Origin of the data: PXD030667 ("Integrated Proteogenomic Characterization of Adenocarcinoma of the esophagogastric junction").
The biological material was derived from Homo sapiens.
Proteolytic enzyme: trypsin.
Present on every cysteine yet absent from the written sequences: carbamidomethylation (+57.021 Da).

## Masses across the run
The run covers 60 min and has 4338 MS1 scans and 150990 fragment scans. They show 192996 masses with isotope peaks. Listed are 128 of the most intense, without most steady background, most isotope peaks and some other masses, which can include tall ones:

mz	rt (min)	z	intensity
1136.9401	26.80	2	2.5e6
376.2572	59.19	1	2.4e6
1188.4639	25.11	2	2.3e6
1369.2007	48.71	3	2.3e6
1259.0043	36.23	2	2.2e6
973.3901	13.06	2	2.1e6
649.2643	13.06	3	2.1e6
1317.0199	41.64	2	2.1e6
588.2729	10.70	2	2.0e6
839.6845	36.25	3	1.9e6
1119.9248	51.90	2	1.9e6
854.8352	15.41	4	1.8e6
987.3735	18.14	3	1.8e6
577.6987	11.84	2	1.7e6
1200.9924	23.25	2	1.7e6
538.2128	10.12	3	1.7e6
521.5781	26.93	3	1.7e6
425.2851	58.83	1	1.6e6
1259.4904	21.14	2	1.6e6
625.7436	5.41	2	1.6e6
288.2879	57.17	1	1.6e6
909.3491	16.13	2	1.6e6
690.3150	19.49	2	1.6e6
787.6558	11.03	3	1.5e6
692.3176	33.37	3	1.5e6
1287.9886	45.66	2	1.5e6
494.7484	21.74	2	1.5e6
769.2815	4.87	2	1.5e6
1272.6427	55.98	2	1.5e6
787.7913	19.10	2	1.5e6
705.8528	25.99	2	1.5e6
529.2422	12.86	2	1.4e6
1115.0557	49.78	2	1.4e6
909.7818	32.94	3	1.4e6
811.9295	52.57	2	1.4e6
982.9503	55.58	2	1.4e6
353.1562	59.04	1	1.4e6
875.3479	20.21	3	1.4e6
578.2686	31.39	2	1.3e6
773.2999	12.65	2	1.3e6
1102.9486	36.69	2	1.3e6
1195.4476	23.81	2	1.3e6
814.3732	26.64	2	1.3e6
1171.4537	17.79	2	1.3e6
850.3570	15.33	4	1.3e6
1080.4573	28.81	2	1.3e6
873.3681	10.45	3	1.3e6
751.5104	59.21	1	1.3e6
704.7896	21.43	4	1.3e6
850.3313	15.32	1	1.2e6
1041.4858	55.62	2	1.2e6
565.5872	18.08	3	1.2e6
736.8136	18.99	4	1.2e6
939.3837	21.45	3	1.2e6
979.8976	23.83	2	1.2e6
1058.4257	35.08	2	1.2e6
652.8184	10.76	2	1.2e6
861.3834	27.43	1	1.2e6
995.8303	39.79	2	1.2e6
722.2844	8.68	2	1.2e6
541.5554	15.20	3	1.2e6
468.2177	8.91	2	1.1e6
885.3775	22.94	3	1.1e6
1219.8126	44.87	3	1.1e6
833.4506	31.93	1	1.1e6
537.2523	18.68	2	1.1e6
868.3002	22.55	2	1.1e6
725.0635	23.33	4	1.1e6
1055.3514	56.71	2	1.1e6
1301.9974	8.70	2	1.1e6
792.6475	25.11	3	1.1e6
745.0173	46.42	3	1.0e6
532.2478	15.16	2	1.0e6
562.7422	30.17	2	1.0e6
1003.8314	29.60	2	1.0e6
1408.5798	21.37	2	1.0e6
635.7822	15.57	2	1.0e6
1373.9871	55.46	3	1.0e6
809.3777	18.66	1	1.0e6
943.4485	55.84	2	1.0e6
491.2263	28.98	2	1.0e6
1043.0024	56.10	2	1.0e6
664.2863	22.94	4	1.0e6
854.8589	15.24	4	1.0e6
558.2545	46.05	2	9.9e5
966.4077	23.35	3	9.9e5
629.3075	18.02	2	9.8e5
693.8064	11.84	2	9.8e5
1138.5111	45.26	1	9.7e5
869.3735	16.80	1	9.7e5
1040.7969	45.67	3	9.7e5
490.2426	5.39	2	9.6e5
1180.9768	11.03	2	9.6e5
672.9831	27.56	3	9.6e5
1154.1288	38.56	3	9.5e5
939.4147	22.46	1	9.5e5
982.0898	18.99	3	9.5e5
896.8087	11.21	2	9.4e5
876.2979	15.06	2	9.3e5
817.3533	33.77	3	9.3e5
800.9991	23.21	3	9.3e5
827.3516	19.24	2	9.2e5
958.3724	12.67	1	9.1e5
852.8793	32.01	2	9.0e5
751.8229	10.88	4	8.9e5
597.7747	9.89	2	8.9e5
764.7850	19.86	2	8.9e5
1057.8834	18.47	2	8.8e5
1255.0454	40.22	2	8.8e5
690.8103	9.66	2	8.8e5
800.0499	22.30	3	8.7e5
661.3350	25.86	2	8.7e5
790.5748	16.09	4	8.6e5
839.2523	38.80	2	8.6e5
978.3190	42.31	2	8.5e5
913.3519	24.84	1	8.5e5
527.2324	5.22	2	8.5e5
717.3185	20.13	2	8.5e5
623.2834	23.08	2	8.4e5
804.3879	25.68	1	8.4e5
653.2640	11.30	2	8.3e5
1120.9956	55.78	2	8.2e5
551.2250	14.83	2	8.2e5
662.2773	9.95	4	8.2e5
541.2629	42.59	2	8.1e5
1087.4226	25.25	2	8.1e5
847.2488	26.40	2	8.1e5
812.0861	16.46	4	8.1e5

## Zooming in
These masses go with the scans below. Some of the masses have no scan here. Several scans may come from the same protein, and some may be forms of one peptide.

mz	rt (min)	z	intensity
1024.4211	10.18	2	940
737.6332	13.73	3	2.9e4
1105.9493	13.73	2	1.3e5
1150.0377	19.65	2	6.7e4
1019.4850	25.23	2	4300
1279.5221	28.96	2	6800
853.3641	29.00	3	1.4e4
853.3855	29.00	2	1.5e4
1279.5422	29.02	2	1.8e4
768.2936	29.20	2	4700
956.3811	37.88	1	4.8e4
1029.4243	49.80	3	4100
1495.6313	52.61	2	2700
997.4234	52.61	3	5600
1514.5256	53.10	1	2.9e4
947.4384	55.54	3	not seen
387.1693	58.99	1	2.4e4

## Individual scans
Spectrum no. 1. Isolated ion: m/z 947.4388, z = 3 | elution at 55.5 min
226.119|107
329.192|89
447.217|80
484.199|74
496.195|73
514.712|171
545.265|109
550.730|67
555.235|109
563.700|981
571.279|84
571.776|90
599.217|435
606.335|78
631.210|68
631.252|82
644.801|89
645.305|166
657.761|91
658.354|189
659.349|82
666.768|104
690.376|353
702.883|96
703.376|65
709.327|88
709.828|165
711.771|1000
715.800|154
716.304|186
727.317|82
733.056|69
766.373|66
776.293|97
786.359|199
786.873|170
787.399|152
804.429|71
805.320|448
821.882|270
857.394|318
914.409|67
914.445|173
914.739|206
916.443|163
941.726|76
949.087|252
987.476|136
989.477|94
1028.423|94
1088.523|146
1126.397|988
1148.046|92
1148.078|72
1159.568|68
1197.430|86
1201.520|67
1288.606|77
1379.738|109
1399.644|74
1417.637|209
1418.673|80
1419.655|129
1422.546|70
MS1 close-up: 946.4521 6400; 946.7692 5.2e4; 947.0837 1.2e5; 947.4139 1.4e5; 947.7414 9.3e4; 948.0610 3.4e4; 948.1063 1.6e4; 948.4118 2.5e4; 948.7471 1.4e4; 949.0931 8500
Putative IDs: no confident match

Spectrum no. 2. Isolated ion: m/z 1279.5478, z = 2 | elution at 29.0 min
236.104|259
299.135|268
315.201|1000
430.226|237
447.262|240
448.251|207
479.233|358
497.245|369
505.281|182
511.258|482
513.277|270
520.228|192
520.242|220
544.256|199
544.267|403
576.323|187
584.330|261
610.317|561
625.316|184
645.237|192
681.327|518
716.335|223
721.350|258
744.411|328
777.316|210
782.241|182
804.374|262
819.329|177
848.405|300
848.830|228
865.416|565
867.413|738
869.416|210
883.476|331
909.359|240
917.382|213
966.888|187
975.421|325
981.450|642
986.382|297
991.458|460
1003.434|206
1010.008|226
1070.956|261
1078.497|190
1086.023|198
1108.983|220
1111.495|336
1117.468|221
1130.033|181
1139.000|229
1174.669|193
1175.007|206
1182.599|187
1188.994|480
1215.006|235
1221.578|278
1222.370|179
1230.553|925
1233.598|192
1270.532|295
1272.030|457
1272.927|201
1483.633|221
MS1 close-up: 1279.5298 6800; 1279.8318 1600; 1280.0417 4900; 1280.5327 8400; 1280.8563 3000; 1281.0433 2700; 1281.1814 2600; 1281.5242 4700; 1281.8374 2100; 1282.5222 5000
Putative IDs:
1) LAYYVQEQDSGQSGS(ph)PSHNDPAK	85%
From: Nuclear factor 1 B-type (NFIB, O00712)
Peaks accounted for:
315.201	y3
430.226	y4
511.258	b4
544.267	y5
610.317	b5
681.327	y6
721.350	b6-NH3
865.416	y8
867.413	b7
975.421	y19-H3PO4 2+
991.458	y10-H3PO4
1078.497	y11-H3PO4
1230.553	parent-H3PO4 2+
1270.532	parent-H2O 2+

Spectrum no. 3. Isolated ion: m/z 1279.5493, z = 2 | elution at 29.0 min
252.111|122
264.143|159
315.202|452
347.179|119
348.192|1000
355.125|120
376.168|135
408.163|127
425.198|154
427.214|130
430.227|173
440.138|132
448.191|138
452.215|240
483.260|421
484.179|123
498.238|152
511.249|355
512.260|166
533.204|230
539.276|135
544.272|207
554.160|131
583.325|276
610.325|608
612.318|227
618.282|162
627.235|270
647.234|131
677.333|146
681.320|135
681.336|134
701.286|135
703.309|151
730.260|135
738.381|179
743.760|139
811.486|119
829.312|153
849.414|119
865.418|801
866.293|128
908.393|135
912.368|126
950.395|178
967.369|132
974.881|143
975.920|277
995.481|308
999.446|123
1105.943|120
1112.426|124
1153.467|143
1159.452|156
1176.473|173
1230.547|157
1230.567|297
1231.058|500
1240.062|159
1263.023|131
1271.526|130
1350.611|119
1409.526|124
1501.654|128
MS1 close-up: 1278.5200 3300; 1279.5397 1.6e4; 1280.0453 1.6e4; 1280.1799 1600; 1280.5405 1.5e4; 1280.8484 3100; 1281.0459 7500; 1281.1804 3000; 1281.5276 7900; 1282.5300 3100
Same precursor as scan 2 and at about the same time. Recurring here: that scan's b4, b5, y3, y4, y5, y6 and y8.
Putative IDs:
1) LAYYVQEQDSGQSGS(ph)PSHNDPAK	90%
2) LAYYVQEQDSGQS(ph)GSPSHNDPAK	5%
The site of the modification is ambiguous.
From: Nuclear factor 1 B-type (NFIB, O00712)
Peaks accounted for, taking the likeliest candidate:
315.202	y3
348.192	b3
430.227	y4
483.260	a4
511.249	b4
544.272	y5
610.325	b5
681.336	y6
738.381	b6
849.414	b7-H2O
865.418	y8
974.881	y18 2+
995.481	b8
1105.943	y20 2+
1159.452	y11-NH3
1176.473	y11
1230.567	parent-H3PO4 2+
1231.058	parent-H3PO4 2+ isotope
1350.611	y14-H3PO4

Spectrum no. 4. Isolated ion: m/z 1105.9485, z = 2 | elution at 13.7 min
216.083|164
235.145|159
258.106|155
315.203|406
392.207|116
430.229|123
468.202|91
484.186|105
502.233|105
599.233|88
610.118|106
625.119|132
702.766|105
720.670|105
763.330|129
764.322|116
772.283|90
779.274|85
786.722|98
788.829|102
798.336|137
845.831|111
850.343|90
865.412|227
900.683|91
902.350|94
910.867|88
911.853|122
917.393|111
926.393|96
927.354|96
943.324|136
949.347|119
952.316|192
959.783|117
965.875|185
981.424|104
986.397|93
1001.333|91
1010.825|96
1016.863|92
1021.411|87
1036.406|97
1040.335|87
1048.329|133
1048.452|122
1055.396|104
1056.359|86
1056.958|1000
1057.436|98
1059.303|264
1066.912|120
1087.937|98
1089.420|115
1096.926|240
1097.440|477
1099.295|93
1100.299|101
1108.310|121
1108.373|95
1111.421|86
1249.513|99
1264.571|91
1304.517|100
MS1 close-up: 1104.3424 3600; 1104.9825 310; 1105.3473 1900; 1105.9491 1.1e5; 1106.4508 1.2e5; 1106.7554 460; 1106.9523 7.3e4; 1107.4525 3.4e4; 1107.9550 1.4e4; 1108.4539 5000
Relative to scan 2, this peptide measures about 347.20 Da lighter. Recurring here: scan 2's y3, y4 and y8.
Putative IDs:
1) YVQEQDSGQSGS(ph)PSHNDPAK	65%
2) YVQEQDSGQS(ph)GSPSHNDPAK	5%
The site of the modification is ambiguous.
From: Nuclear factor 1 B-type (NFIB, O00712), if the peptide is right
Peaks accounted for, taking the likeliest candidate:
235.145	a2
315.203	y3
430.229	y4
502.233	b4-H2O
763.330	b6
850.343	b7
865.412	y8
902.350	y17-NH3 2+
910.867	y17 2+
965.875	y18-H2O 2+
1056.958	parent-H3PO4 2+
1089.420	y10
1096.926	parent-H2O 2+
1097.440	parent-NH3 2+
1304.517	y12

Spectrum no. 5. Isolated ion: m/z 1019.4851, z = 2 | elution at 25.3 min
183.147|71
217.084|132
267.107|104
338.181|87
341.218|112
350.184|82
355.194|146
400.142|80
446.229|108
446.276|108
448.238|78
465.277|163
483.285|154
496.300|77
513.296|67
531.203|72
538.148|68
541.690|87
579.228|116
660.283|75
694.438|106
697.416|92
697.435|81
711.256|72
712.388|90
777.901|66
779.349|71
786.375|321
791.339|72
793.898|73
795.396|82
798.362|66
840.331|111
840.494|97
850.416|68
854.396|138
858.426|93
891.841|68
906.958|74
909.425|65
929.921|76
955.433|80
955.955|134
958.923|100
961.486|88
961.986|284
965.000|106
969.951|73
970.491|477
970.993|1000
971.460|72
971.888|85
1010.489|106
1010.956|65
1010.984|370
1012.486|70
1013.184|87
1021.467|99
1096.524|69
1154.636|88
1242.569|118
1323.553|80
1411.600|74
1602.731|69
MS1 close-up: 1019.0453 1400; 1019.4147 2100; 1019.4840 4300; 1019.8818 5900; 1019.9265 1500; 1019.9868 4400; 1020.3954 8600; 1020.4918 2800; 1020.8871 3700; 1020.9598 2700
Putative IDs:
1) KPEKPLFSSAS(ph)PQDSSPR	45%
2) KPEKPLFSS(ph)ASPQDSSPR	25%
3) KPEKPLFS(ph)SASPQDSSPR	20%
The site of the modification is ambiguous.
From: Nuclear factor 1 B-type (NFIB, O00712)
Peaks accounted for, taking the likeliest candidate:
355.194	b3
446.229	y4
465.277	b4-H2O
483.285	b4
786.375	y7
840.494	b7
955.433	y17 2+
970.491	parent-H3PO4 2+
970.993	parent-H3PO4 2+ isotope
1010.489	parent-H2O 2+
1010.984	parent-NH3 2+
1154.636	b11-H3PO4

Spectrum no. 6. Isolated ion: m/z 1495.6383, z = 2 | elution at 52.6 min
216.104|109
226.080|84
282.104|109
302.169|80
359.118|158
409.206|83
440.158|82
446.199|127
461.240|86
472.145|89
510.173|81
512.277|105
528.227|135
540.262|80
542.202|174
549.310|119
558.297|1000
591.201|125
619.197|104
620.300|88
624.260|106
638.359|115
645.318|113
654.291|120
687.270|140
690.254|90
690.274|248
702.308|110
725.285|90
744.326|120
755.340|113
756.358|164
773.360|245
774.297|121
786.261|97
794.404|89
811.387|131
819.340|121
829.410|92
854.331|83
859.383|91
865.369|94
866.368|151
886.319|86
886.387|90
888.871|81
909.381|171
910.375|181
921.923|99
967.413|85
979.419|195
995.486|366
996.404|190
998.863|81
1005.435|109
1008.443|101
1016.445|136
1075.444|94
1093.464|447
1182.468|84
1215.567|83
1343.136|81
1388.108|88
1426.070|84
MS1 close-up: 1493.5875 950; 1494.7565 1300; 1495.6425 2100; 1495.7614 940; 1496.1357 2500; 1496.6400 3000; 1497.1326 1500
Putative IDs:
1) TISIDENMEPSPTGDFYPSPSS(ph)PAAGSR	65%
2) TISIDENMEPSPTGDFYPS(ph)PSSPAAGSR	15%
3) TISIDENMEPSPTGDFYPSPS(ph)SPAAGSR	5%
The site of the modification is ambiguous.
From: Nuclear factor 1 B-type (NFIB, O00712)
Peaks accounted for, taking the likeliest candidate:
302.169	b3
359.118	DEN internal
461.240	y5
512.277	b5-H2O
558.297	y6
725.285	y7
755.340	b7-H2O
773.360	b7
811.387	y9-H3PO4
886.387	b8-H2O
909.381	y9
979.419	y19 2+
995.486	y11-H3PO4
996.404	y10
1075.444	y11-H2O
1093.464	y11

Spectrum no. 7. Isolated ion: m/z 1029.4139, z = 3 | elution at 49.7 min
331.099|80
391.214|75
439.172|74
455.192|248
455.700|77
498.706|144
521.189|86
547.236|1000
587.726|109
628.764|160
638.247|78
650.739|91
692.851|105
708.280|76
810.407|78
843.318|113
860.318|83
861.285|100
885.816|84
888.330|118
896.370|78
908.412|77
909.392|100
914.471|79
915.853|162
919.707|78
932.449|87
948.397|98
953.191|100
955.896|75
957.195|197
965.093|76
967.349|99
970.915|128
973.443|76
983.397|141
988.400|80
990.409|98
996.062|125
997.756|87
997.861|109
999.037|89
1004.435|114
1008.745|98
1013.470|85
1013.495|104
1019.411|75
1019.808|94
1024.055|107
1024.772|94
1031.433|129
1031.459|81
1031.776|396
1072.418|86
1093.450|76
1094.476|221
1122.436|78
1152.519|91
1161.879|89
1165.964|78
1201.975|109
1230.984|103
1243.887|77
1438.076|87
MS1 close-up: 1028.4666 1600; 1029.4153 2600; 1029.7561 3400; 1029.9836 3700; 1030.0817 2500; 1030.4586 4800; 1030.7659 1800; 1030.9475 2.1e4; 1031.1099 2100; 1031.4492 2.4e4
Putative IDs:
1) TISIDENM(ox)EPS(ph)PTGDFYPSPSS(ph)PAAGSR	25%
2) TIS(ph)IDENM(ox)EPSPTGDFYPSPSS(ph)PAAGSR	10%
3) T(ph)ISIDENM(ox)EPSPTGDFYPSPSS(ph)PAAGSR	10%
The site of the modification is ambiguous.
From: Nuclear factor 1 B-type (NFIB, O00712), if the peptide is right
Peaks accounted for, taking the likeliest candidate:
455.192	y9 2+
498.706	y10 2+
547.236	y11 2+
628.764	y12 2+
708.280	y7-NH3
909.392	y9
1019.411	y19 2+
1031.433	b9-H2O
1093.450	y11

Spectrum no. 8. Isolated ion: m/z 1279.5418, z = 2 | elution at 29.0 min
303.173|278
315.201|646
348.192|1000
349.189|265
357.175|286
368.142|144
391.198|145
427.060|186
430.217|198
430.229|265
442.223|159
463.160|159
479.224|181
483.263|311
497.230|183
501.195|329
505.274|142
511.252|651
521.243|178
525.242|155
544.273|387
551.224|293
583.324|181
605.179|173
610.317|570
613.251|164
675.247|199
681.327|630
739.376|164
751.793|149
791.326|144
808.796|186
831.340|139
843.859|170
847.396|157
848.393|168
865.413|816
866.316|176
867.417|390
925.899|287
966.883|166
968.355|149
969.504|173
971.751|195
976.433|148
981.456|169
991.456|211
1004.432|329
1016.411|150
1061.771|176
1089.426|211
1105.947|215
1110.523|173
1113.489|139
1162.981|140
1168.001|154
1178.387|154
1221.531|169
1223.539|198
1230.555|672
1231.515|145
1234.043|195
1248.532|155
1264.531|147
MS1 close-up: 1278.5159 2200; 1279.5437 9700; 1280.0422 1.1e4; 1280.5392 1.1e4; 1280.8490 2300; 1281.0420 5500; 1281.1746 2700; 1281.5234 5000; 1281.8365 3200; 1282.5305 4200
The same precursor as scan 2 and at about the same time. Shared peaks include scan 2's b4, b5, b7, y3, y4, y5, y6 and y8.
Putative IDs:
1) LAYYVQEQDSGQSGS(ph)PSHNDPAK	95%
From: Nuclear factor 1 B-type (NFIB, O00712)
Peaks accounted for:
315.201	y3
348.192	b3
357.175	VQE internal
391.198	YVQ internal
430.229	y4
511.252	b4
544.273	y5
610.317	b5
681.327	y6
847.396	y8-H2O
848.393	y8-NH3
865.413	y8
867.417	b7
925.899	y18-H3PO4 2+
991.456	y10-H3PO4
1089.426	y10
1105.947	y20 2+
1110.523	b9
1230.555	parent-H3PO4 2+

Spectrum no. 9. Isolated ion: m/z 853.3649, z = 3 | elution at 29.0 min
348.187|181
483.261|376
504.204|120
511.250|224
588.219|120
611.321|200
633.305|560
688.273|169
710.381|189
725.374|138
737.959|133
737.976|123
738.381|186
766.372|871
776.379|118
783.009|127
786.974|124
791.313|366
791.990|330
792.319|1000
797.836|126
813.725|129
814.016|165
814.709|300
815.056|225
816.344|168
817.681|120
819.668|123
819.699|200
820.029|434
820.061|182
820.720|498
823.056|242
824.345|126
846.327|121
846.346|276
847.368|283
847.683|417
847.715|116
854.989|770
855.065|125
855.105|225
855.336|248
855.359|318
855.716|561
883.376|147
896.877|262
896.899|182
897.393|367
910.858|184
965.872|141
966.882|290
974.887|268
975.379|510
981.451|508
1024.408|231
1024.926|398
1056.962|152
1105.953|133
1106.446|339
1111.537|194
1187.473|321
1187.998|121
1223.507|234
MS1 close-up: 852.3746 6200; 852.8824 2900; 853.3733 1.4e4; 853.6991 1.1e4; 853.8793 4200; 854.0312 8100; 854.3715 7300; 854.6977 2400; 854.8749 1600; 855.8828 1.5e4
Putative IDs:
1) LAYYVQEQDSGQSGS(ph)PSHNDPAK	40%
2) LAYYVQEQDSGQSGSPS(ph)HNDPAK	20%
3) LAYYVQEQDSGQS(ph)GSPSHNDPAK	10%
The site of the modification is ambiguous.
From: Nuclear factor 1 B-type (NFIB, O00712), if the peptide is right
Peaks accounted for, taking the likeliest candidate:
348.187	b3
483.261	a4
511.250	b4
710.381	a6
738.381	b6
791.990	y21 3+
820.720	parent-H3PO4 3+
846.346	y16 2+
847.368	parent-H2O 3+
847.683	parent-NH3 3+
910.858	y17 2+
965.872	y18-H2O 2+
974.887	y18 2+
1024.408	y19 2+
1056.962	y20-H3PO4 2+
1105.953	y20 2+
1106.446	y20 2+ isotope
1187.473	y21 2+

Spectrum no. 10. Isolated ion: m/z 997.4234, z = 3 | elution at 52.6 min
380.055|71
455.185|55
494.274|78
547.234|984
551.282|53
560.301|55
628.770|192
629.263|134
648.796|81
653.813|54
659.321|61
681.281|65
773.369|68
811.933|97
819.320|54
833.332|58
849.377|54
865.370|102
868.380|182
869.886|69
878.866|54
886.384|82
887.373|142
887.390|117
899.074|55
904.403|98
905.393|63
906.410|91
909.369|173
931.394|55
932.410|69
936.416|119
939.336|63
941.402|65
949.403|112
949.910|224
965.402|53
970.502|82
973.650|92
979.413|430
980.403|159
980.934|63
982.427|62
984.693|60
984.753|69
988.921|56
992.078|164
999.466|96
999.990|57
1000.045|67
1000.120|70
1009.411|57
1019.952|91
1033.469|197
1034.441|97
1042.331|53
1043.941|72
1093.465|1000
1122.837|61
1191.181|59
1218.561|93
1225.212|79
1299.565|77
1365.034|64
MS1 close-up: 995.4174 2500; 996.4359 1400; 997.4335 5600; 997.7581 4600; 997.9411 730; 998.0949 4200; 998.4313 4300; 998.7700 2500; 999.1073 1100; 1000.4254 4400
Putative IDs:
1) TISIDENMEPSPTGDFYPSPSS(ph)PAAGSR	70%
2) TISIDENMEPSPTGDFYPSPS(ph)SPAAGSR	10%
3) TISIDENMEPSPTGDFYPSPSSPAAGS(ph)R	5%
The site of the modification is ambiguous.
From: Nuclear factor 1 B-type (NFIB, O00712)
Peaks accounted for, taking the likeliest candidate:
455.185	y9 2+
547.234	y11 2+
628.770	y12 2+
659.321	b6
681.281	PTGDFY internal
773.369	b7
878.866	y17-NH3 2+
886.384	b8-H2O
887.373	y17 2+
887.390	b8-NH3
904.403	b8
909.369	y9
979.413	y19 2+
1043.941	y20 2+
1093.465	y11

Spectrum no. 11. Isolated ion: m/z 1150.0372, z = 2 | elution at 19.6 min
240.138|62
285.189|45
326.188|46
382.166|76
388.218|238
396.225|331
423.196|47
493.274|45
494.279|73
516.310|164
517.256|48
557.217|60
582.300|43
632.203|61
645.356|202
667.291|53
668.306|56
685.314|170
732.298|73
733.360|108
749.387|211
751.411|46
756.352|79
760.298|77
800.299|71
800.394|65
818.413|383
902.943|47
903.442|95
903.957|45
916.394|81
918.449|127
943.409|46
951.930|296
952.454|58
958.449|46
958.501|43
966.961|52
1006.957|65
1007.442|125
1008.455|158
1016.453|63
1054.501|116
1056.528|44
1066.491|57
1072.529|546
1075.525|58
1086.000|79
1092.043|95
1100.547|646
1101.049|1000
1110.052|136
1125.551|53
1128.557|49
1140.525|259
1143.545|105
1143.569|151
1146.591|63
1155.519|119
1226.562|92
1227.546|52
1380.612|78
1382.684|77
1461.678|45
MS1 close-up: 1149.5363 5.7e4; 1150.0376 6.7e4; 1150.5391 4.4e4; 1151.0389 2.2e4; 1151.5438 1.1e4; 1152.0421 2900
Putative IDs: unidentified

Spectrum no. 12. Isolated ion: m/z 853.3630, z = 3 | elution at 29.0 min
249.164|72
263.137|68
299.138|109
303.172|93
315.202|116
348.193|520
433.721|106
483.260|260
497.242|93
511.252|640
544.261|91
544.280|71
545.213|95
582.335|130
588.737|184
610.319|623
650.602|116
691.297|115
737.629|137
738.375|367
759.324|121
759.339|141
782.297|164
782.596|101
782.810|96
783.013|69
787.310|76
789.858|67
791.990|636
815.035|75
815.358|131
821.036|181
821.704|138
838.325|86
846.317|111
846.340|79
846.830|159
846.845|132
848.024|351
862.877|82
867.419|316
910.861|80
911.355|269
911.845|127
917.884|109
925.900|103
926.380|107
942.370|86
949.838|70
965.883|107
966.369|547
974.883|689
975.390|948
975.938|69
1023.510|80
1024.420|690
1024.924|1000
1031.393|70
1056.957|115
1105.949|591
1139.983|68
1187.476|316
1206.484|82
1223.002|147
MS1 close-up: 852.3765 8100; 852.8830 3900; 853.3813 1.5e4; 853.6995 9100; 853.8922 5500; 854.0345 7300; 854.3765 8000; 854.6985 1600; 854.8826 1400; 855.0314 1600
The same neutral mass as scan 8, at another charge and at about the same time. Shared peaks include that scan's b3, b4, b5, b7, y3, y5 and y20 2+.
Putative IDs:
1) LAYYVQEQDSGQSGS(ph)PSHNDPAK	55%
2) LAYYVQEQDSGQSGSPS(ph)HNDPAK	30%
3) LAYYVQEQDSGQS(ph)GSPSHNDPAK	10%
The site of the modification is ambiguous.
From: Nuclear factor 1 B-type (NFIB, O00712)
Peaks accounted for, taking the likeliest candidate:
263.137	YV internal
315.202	y3
348.193	b3
483.260	a4
511.252	b4
544.280	y5
545.213	y10 2+
588.737	y11 2+
610.319	b5
738.375	b6
782.297	y15 2+
791.990	y21 3+
846.340	y16 2+
846.845	y16 2+ isotope
867.419	b7
910.861	y17 2+
925.900	y18-H3PO4 2+
965.883	y18-H2O 2+
966.369	y18-NH3 2+
974.883	y18 2+
975.390	y18 2+ isotope
1024.420	y19 2+
1024.924	y19 2+ isotope
1056.957	y20-H3PO4 2+
1105.949	y20 2+
1187.476	y21 2+
1206.484	b22 2+
1223.002	y22 2+

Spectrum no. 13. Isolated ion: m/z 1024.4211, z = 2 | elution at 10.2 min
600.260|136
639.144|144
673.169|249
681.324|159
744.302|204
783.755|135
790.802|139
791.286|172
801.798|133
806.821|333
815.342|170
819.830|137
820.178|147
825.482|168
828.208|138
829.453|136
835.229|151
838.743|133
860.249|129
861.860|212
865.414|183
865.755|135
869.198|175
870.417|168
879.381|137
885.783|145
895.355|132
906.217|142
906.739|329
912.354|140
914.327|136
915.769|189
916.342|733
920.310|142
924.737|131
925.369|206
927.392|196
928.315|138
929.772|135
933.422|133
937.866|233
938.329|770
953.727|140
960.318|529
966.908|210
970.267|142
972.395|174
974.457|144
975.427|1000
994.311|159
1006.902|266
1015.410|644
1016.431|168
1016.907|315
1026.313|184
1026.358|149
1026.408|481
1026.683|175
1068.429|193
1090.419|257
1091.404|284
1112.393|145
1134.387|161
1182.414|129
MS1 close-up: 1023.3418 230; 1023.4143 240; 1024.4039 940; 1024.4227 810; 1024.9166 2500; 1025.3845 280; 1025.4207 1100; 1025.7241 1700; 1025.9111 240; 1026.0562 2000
Putative IDs:
1) VQEQDSGQSGS(ph)PSHNDPAK	40%
2) VQEQDSGQS(ph)GSPSHNDPAK	10%
The site of the modification is ambiguous.
From: Nuclear factor 1 B-type (NFIB, O00712), if the peptide is right
Peaks accounted for, taking the likeliest candidate:
600.260	b5
681.324	y6
744.302	b7
861.860	y17-H3PO4 2+
865.414	y8
975.427	parent-H3PO4 2+
1015.410	parent-H2O 2+
1016.431	b10

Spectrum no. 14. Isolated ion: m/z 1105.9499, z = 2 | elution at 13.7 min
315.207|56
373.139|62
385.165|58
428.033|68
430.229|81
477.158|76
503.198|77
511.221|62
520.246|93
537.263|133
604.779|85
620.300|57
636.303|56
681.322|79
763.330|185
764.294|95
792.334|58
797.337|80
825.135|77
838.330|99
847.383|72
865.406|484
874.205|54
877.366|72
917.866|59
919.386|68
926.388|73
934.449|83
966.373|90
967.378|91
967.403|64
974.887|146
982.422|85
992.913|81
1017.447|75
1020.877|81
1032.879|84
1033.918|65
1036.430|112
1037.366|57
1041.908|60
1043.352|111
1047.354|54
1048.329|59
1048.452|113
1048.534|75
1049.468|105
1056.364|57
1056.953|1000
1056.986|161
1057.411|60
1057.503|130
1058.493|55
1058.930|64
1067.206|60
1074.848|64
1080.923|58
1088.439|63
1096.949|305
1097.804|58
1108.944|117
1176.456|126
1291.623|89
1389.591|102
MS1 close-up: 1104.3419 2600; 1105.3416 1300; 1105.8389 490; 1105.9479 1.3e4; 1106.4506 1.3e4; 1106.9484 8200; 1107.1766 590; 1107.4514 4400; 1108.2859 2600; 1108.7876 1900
Against scan 8, this peptide measures about 347.18 Da lighter. Recurring here: that scan's y3, y4, y6 and y8. Moved by the same mass: scan 8's b7 to 520.246 (b4 here), b9 to 763.330 (b6 here).
Putative IDs:
1) YVQEQDSGQSGS(ph)PSHNDPAK	80%
From: Nuclear factor 1 B-type (NFIB, O00712), if the peptide is right
Peaks accounted for:
315.207	y3
430.229	y4
520.246	b4
681.322	y6
763.330	b6
797.337	y16-H3PO4 2+
865.406	y8
934.449	y9-H3PO4
966.373	y18-NH3 2+
974.887	y18 2+
1017.447	b9-H2O
1056.953	parent-H3PO4 2+
1096.949	parent-H2O 2+
1176.456	y11

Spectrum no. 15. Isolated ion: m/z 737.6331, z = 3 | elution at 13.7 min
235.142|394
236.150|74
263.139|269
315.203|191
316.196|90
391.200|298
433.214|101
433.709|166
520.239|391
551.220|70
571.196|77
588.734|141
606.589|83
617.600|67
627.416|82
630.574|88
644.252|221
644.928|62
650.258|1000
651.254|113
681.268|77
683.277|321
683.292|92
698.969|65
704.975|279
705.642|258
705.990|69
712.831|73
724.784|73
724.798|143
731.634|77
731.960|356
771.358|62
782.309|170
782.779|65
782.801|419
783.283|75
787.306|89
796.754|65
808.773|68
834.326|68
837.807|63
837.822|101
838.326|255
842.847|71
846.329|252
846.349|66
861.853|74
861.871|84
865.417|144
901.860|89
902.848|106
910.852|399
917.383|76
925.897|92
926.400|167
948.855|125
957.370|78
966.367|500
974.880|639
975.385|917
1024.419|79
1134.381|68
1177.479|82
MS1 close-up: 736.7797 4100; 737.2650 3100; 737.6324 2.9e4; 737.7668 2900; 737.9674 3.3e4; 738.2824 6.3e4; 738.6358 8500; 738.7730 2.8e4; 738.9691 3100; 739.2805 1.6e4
Compared with scan 8, this peptide measures about 347.19 Da lighter. Recurring here: that scan's y3 and y8. Shifted by that mass: that scan's b7 to 520.239 (b4 here).
Putative IDs:
1) YVQEQDSGQSGS(ph)PSHNDPAK	70%
2) YVQEQDSGQS(ph)GSPSHNDPAK	25%
The site of the modification is ambiguous.
From: Nuclear factor 1 B-type (NFIB, O00712)
Peaks accounted for, taking the likeliest candidate:
235.142	a2
263.139	b2
315.203	y3
391.200	b3
433.214	y8 2+
520.239	b4
551.220	PSHND internal
588.734	y11 2+
644.252	y12-NH3 2+
650.258	y18 3+
681.268	y13 2+
704.975	parent-H3PO4 3+
724.798	y14 2+
731.634	parent-H2O 3+
731.960	parent-NH3 3+
782.309	y15 2+
834.326	b15 2+
837.822	y16-NH3 2+
846.329	y16 2+
861.871	y17-H3PO4 2+
865.417	y8
901.860	y17-H2O 2+
910.852	y17 2+
925.897	y18-H3PO4 2+
926.400	y18-H3PO4 2+ isotope
948.855	b17 2+
966.367	y18-NH3 2+
974.880	y18 2+
975.385	y18 2+ isotope
1024.419	y19 2+

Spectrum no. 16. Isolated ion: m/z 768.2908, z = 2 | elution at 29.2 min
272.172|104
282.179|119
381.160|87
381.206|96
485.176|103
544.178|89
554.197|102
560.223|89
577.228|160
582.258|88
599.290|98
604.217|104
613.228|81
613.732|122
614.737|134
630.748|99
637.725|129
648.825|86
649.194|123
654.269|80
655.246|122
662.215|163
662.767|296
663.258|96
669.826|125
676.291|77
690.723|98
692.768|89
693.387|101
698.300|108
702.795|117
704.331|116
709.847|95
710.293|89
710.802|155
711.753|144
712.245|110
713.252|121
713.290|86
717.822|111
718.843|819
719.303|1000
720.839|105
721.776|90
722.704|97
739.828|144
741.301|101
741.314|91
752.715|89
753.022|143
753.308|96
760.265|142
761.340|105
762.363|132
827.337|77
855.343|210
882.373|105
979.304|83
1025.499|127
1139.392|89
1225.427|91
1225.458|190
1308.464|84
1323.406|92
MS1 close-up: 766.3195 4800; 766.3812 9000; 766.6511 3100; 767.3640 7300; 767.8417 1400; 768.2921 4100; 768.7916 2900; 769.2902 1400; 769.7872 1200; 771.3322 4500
Putative IDs:
1) IVS(ph)DGEDEDDSFK	98%
From: DNA excision repair protein ERCC-6-like (ERCC6L, Q2NKX8)
Peaks accounted for:
282.179	b3-H3PO4
381.206	y3
613.228	y11-H3PO4 2+
613.732	y11-H3PO4 2+ isotope
662.215	y11 2+
662.767	y12-H3PO4 2+
698.300	b7-H3PO4
711.753	y12 2+
719.303	parent-H3PO4 2+
827.337	b8-H3PO4
855.343	y7
1139.392	y10-NH3
1225.458	y11-H3PO4
1323.406	y11

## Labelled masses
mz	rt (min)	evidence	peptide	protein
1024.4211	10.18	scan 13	VQEQDSGQSGS(ph)PSHNDPAK (only a guess)	NFIB, if the peptide is right
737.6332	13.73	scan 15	YVQEQDSGQSGS(ph)PSHNDPAK (site uncertain)	NFIB
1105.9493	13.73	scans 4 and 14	YVQEQDSGQSGS(ph)PSHNDPAK (uncertain)	NFIB, if the peptide is right
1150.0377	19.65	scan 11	no label	-
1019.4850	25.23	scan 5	KPEKPLFSSAS(ph)PQDSSPR (site uncertain)	NFIB
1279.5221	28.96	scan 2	LAYYVQEQDSGQSGS(ph)PSHNDPAK	NFIB
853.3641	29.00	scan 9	LAYYVQEQDSGQSGS(ph)PSHNDPAK (only a guess)	NFIB, if the peptide is right
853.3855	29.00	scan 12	LAYYVQEQDSGQSGS(ph)PSHNDPAK (site uncertain)	NFIB
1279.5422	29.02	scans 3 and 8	LAYYVQEQDSGQSGS(ph)PSHNDPAK	NFIB
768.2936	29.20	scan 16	IVS(ph)DGEDEDDSFK	ERCC6L
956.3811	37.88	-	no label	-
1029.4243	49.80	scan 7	TISIDENM(ox)EPS(ph)PTGDFYPSPSS(ph)PAAGSR (only a guess)	NFIB, if the peptide is right
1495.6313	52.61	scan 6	TISIDENMEPSPTGDFYPSPSS(ph)PAAGSR (site uncertain)	NFIB
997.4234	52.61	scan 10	TISIDENMEPSPTGDFYPSPSS(ph)PAAGSR (site uncertain)	NFIB
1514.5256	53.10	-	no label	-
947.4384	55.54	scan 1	no label	-
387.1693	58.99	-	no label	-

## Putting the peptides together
- Scans 2, 3, 5, 6, 8, 10, 12 and 15: 4 peptides of Nuclear factor 1 B-type (NFIB, O00712). These scans cover residues 180-202, 274-301 and 318-335 of its 420 residues. Scans 4, 7, 9, 13 and 14 may belong here too.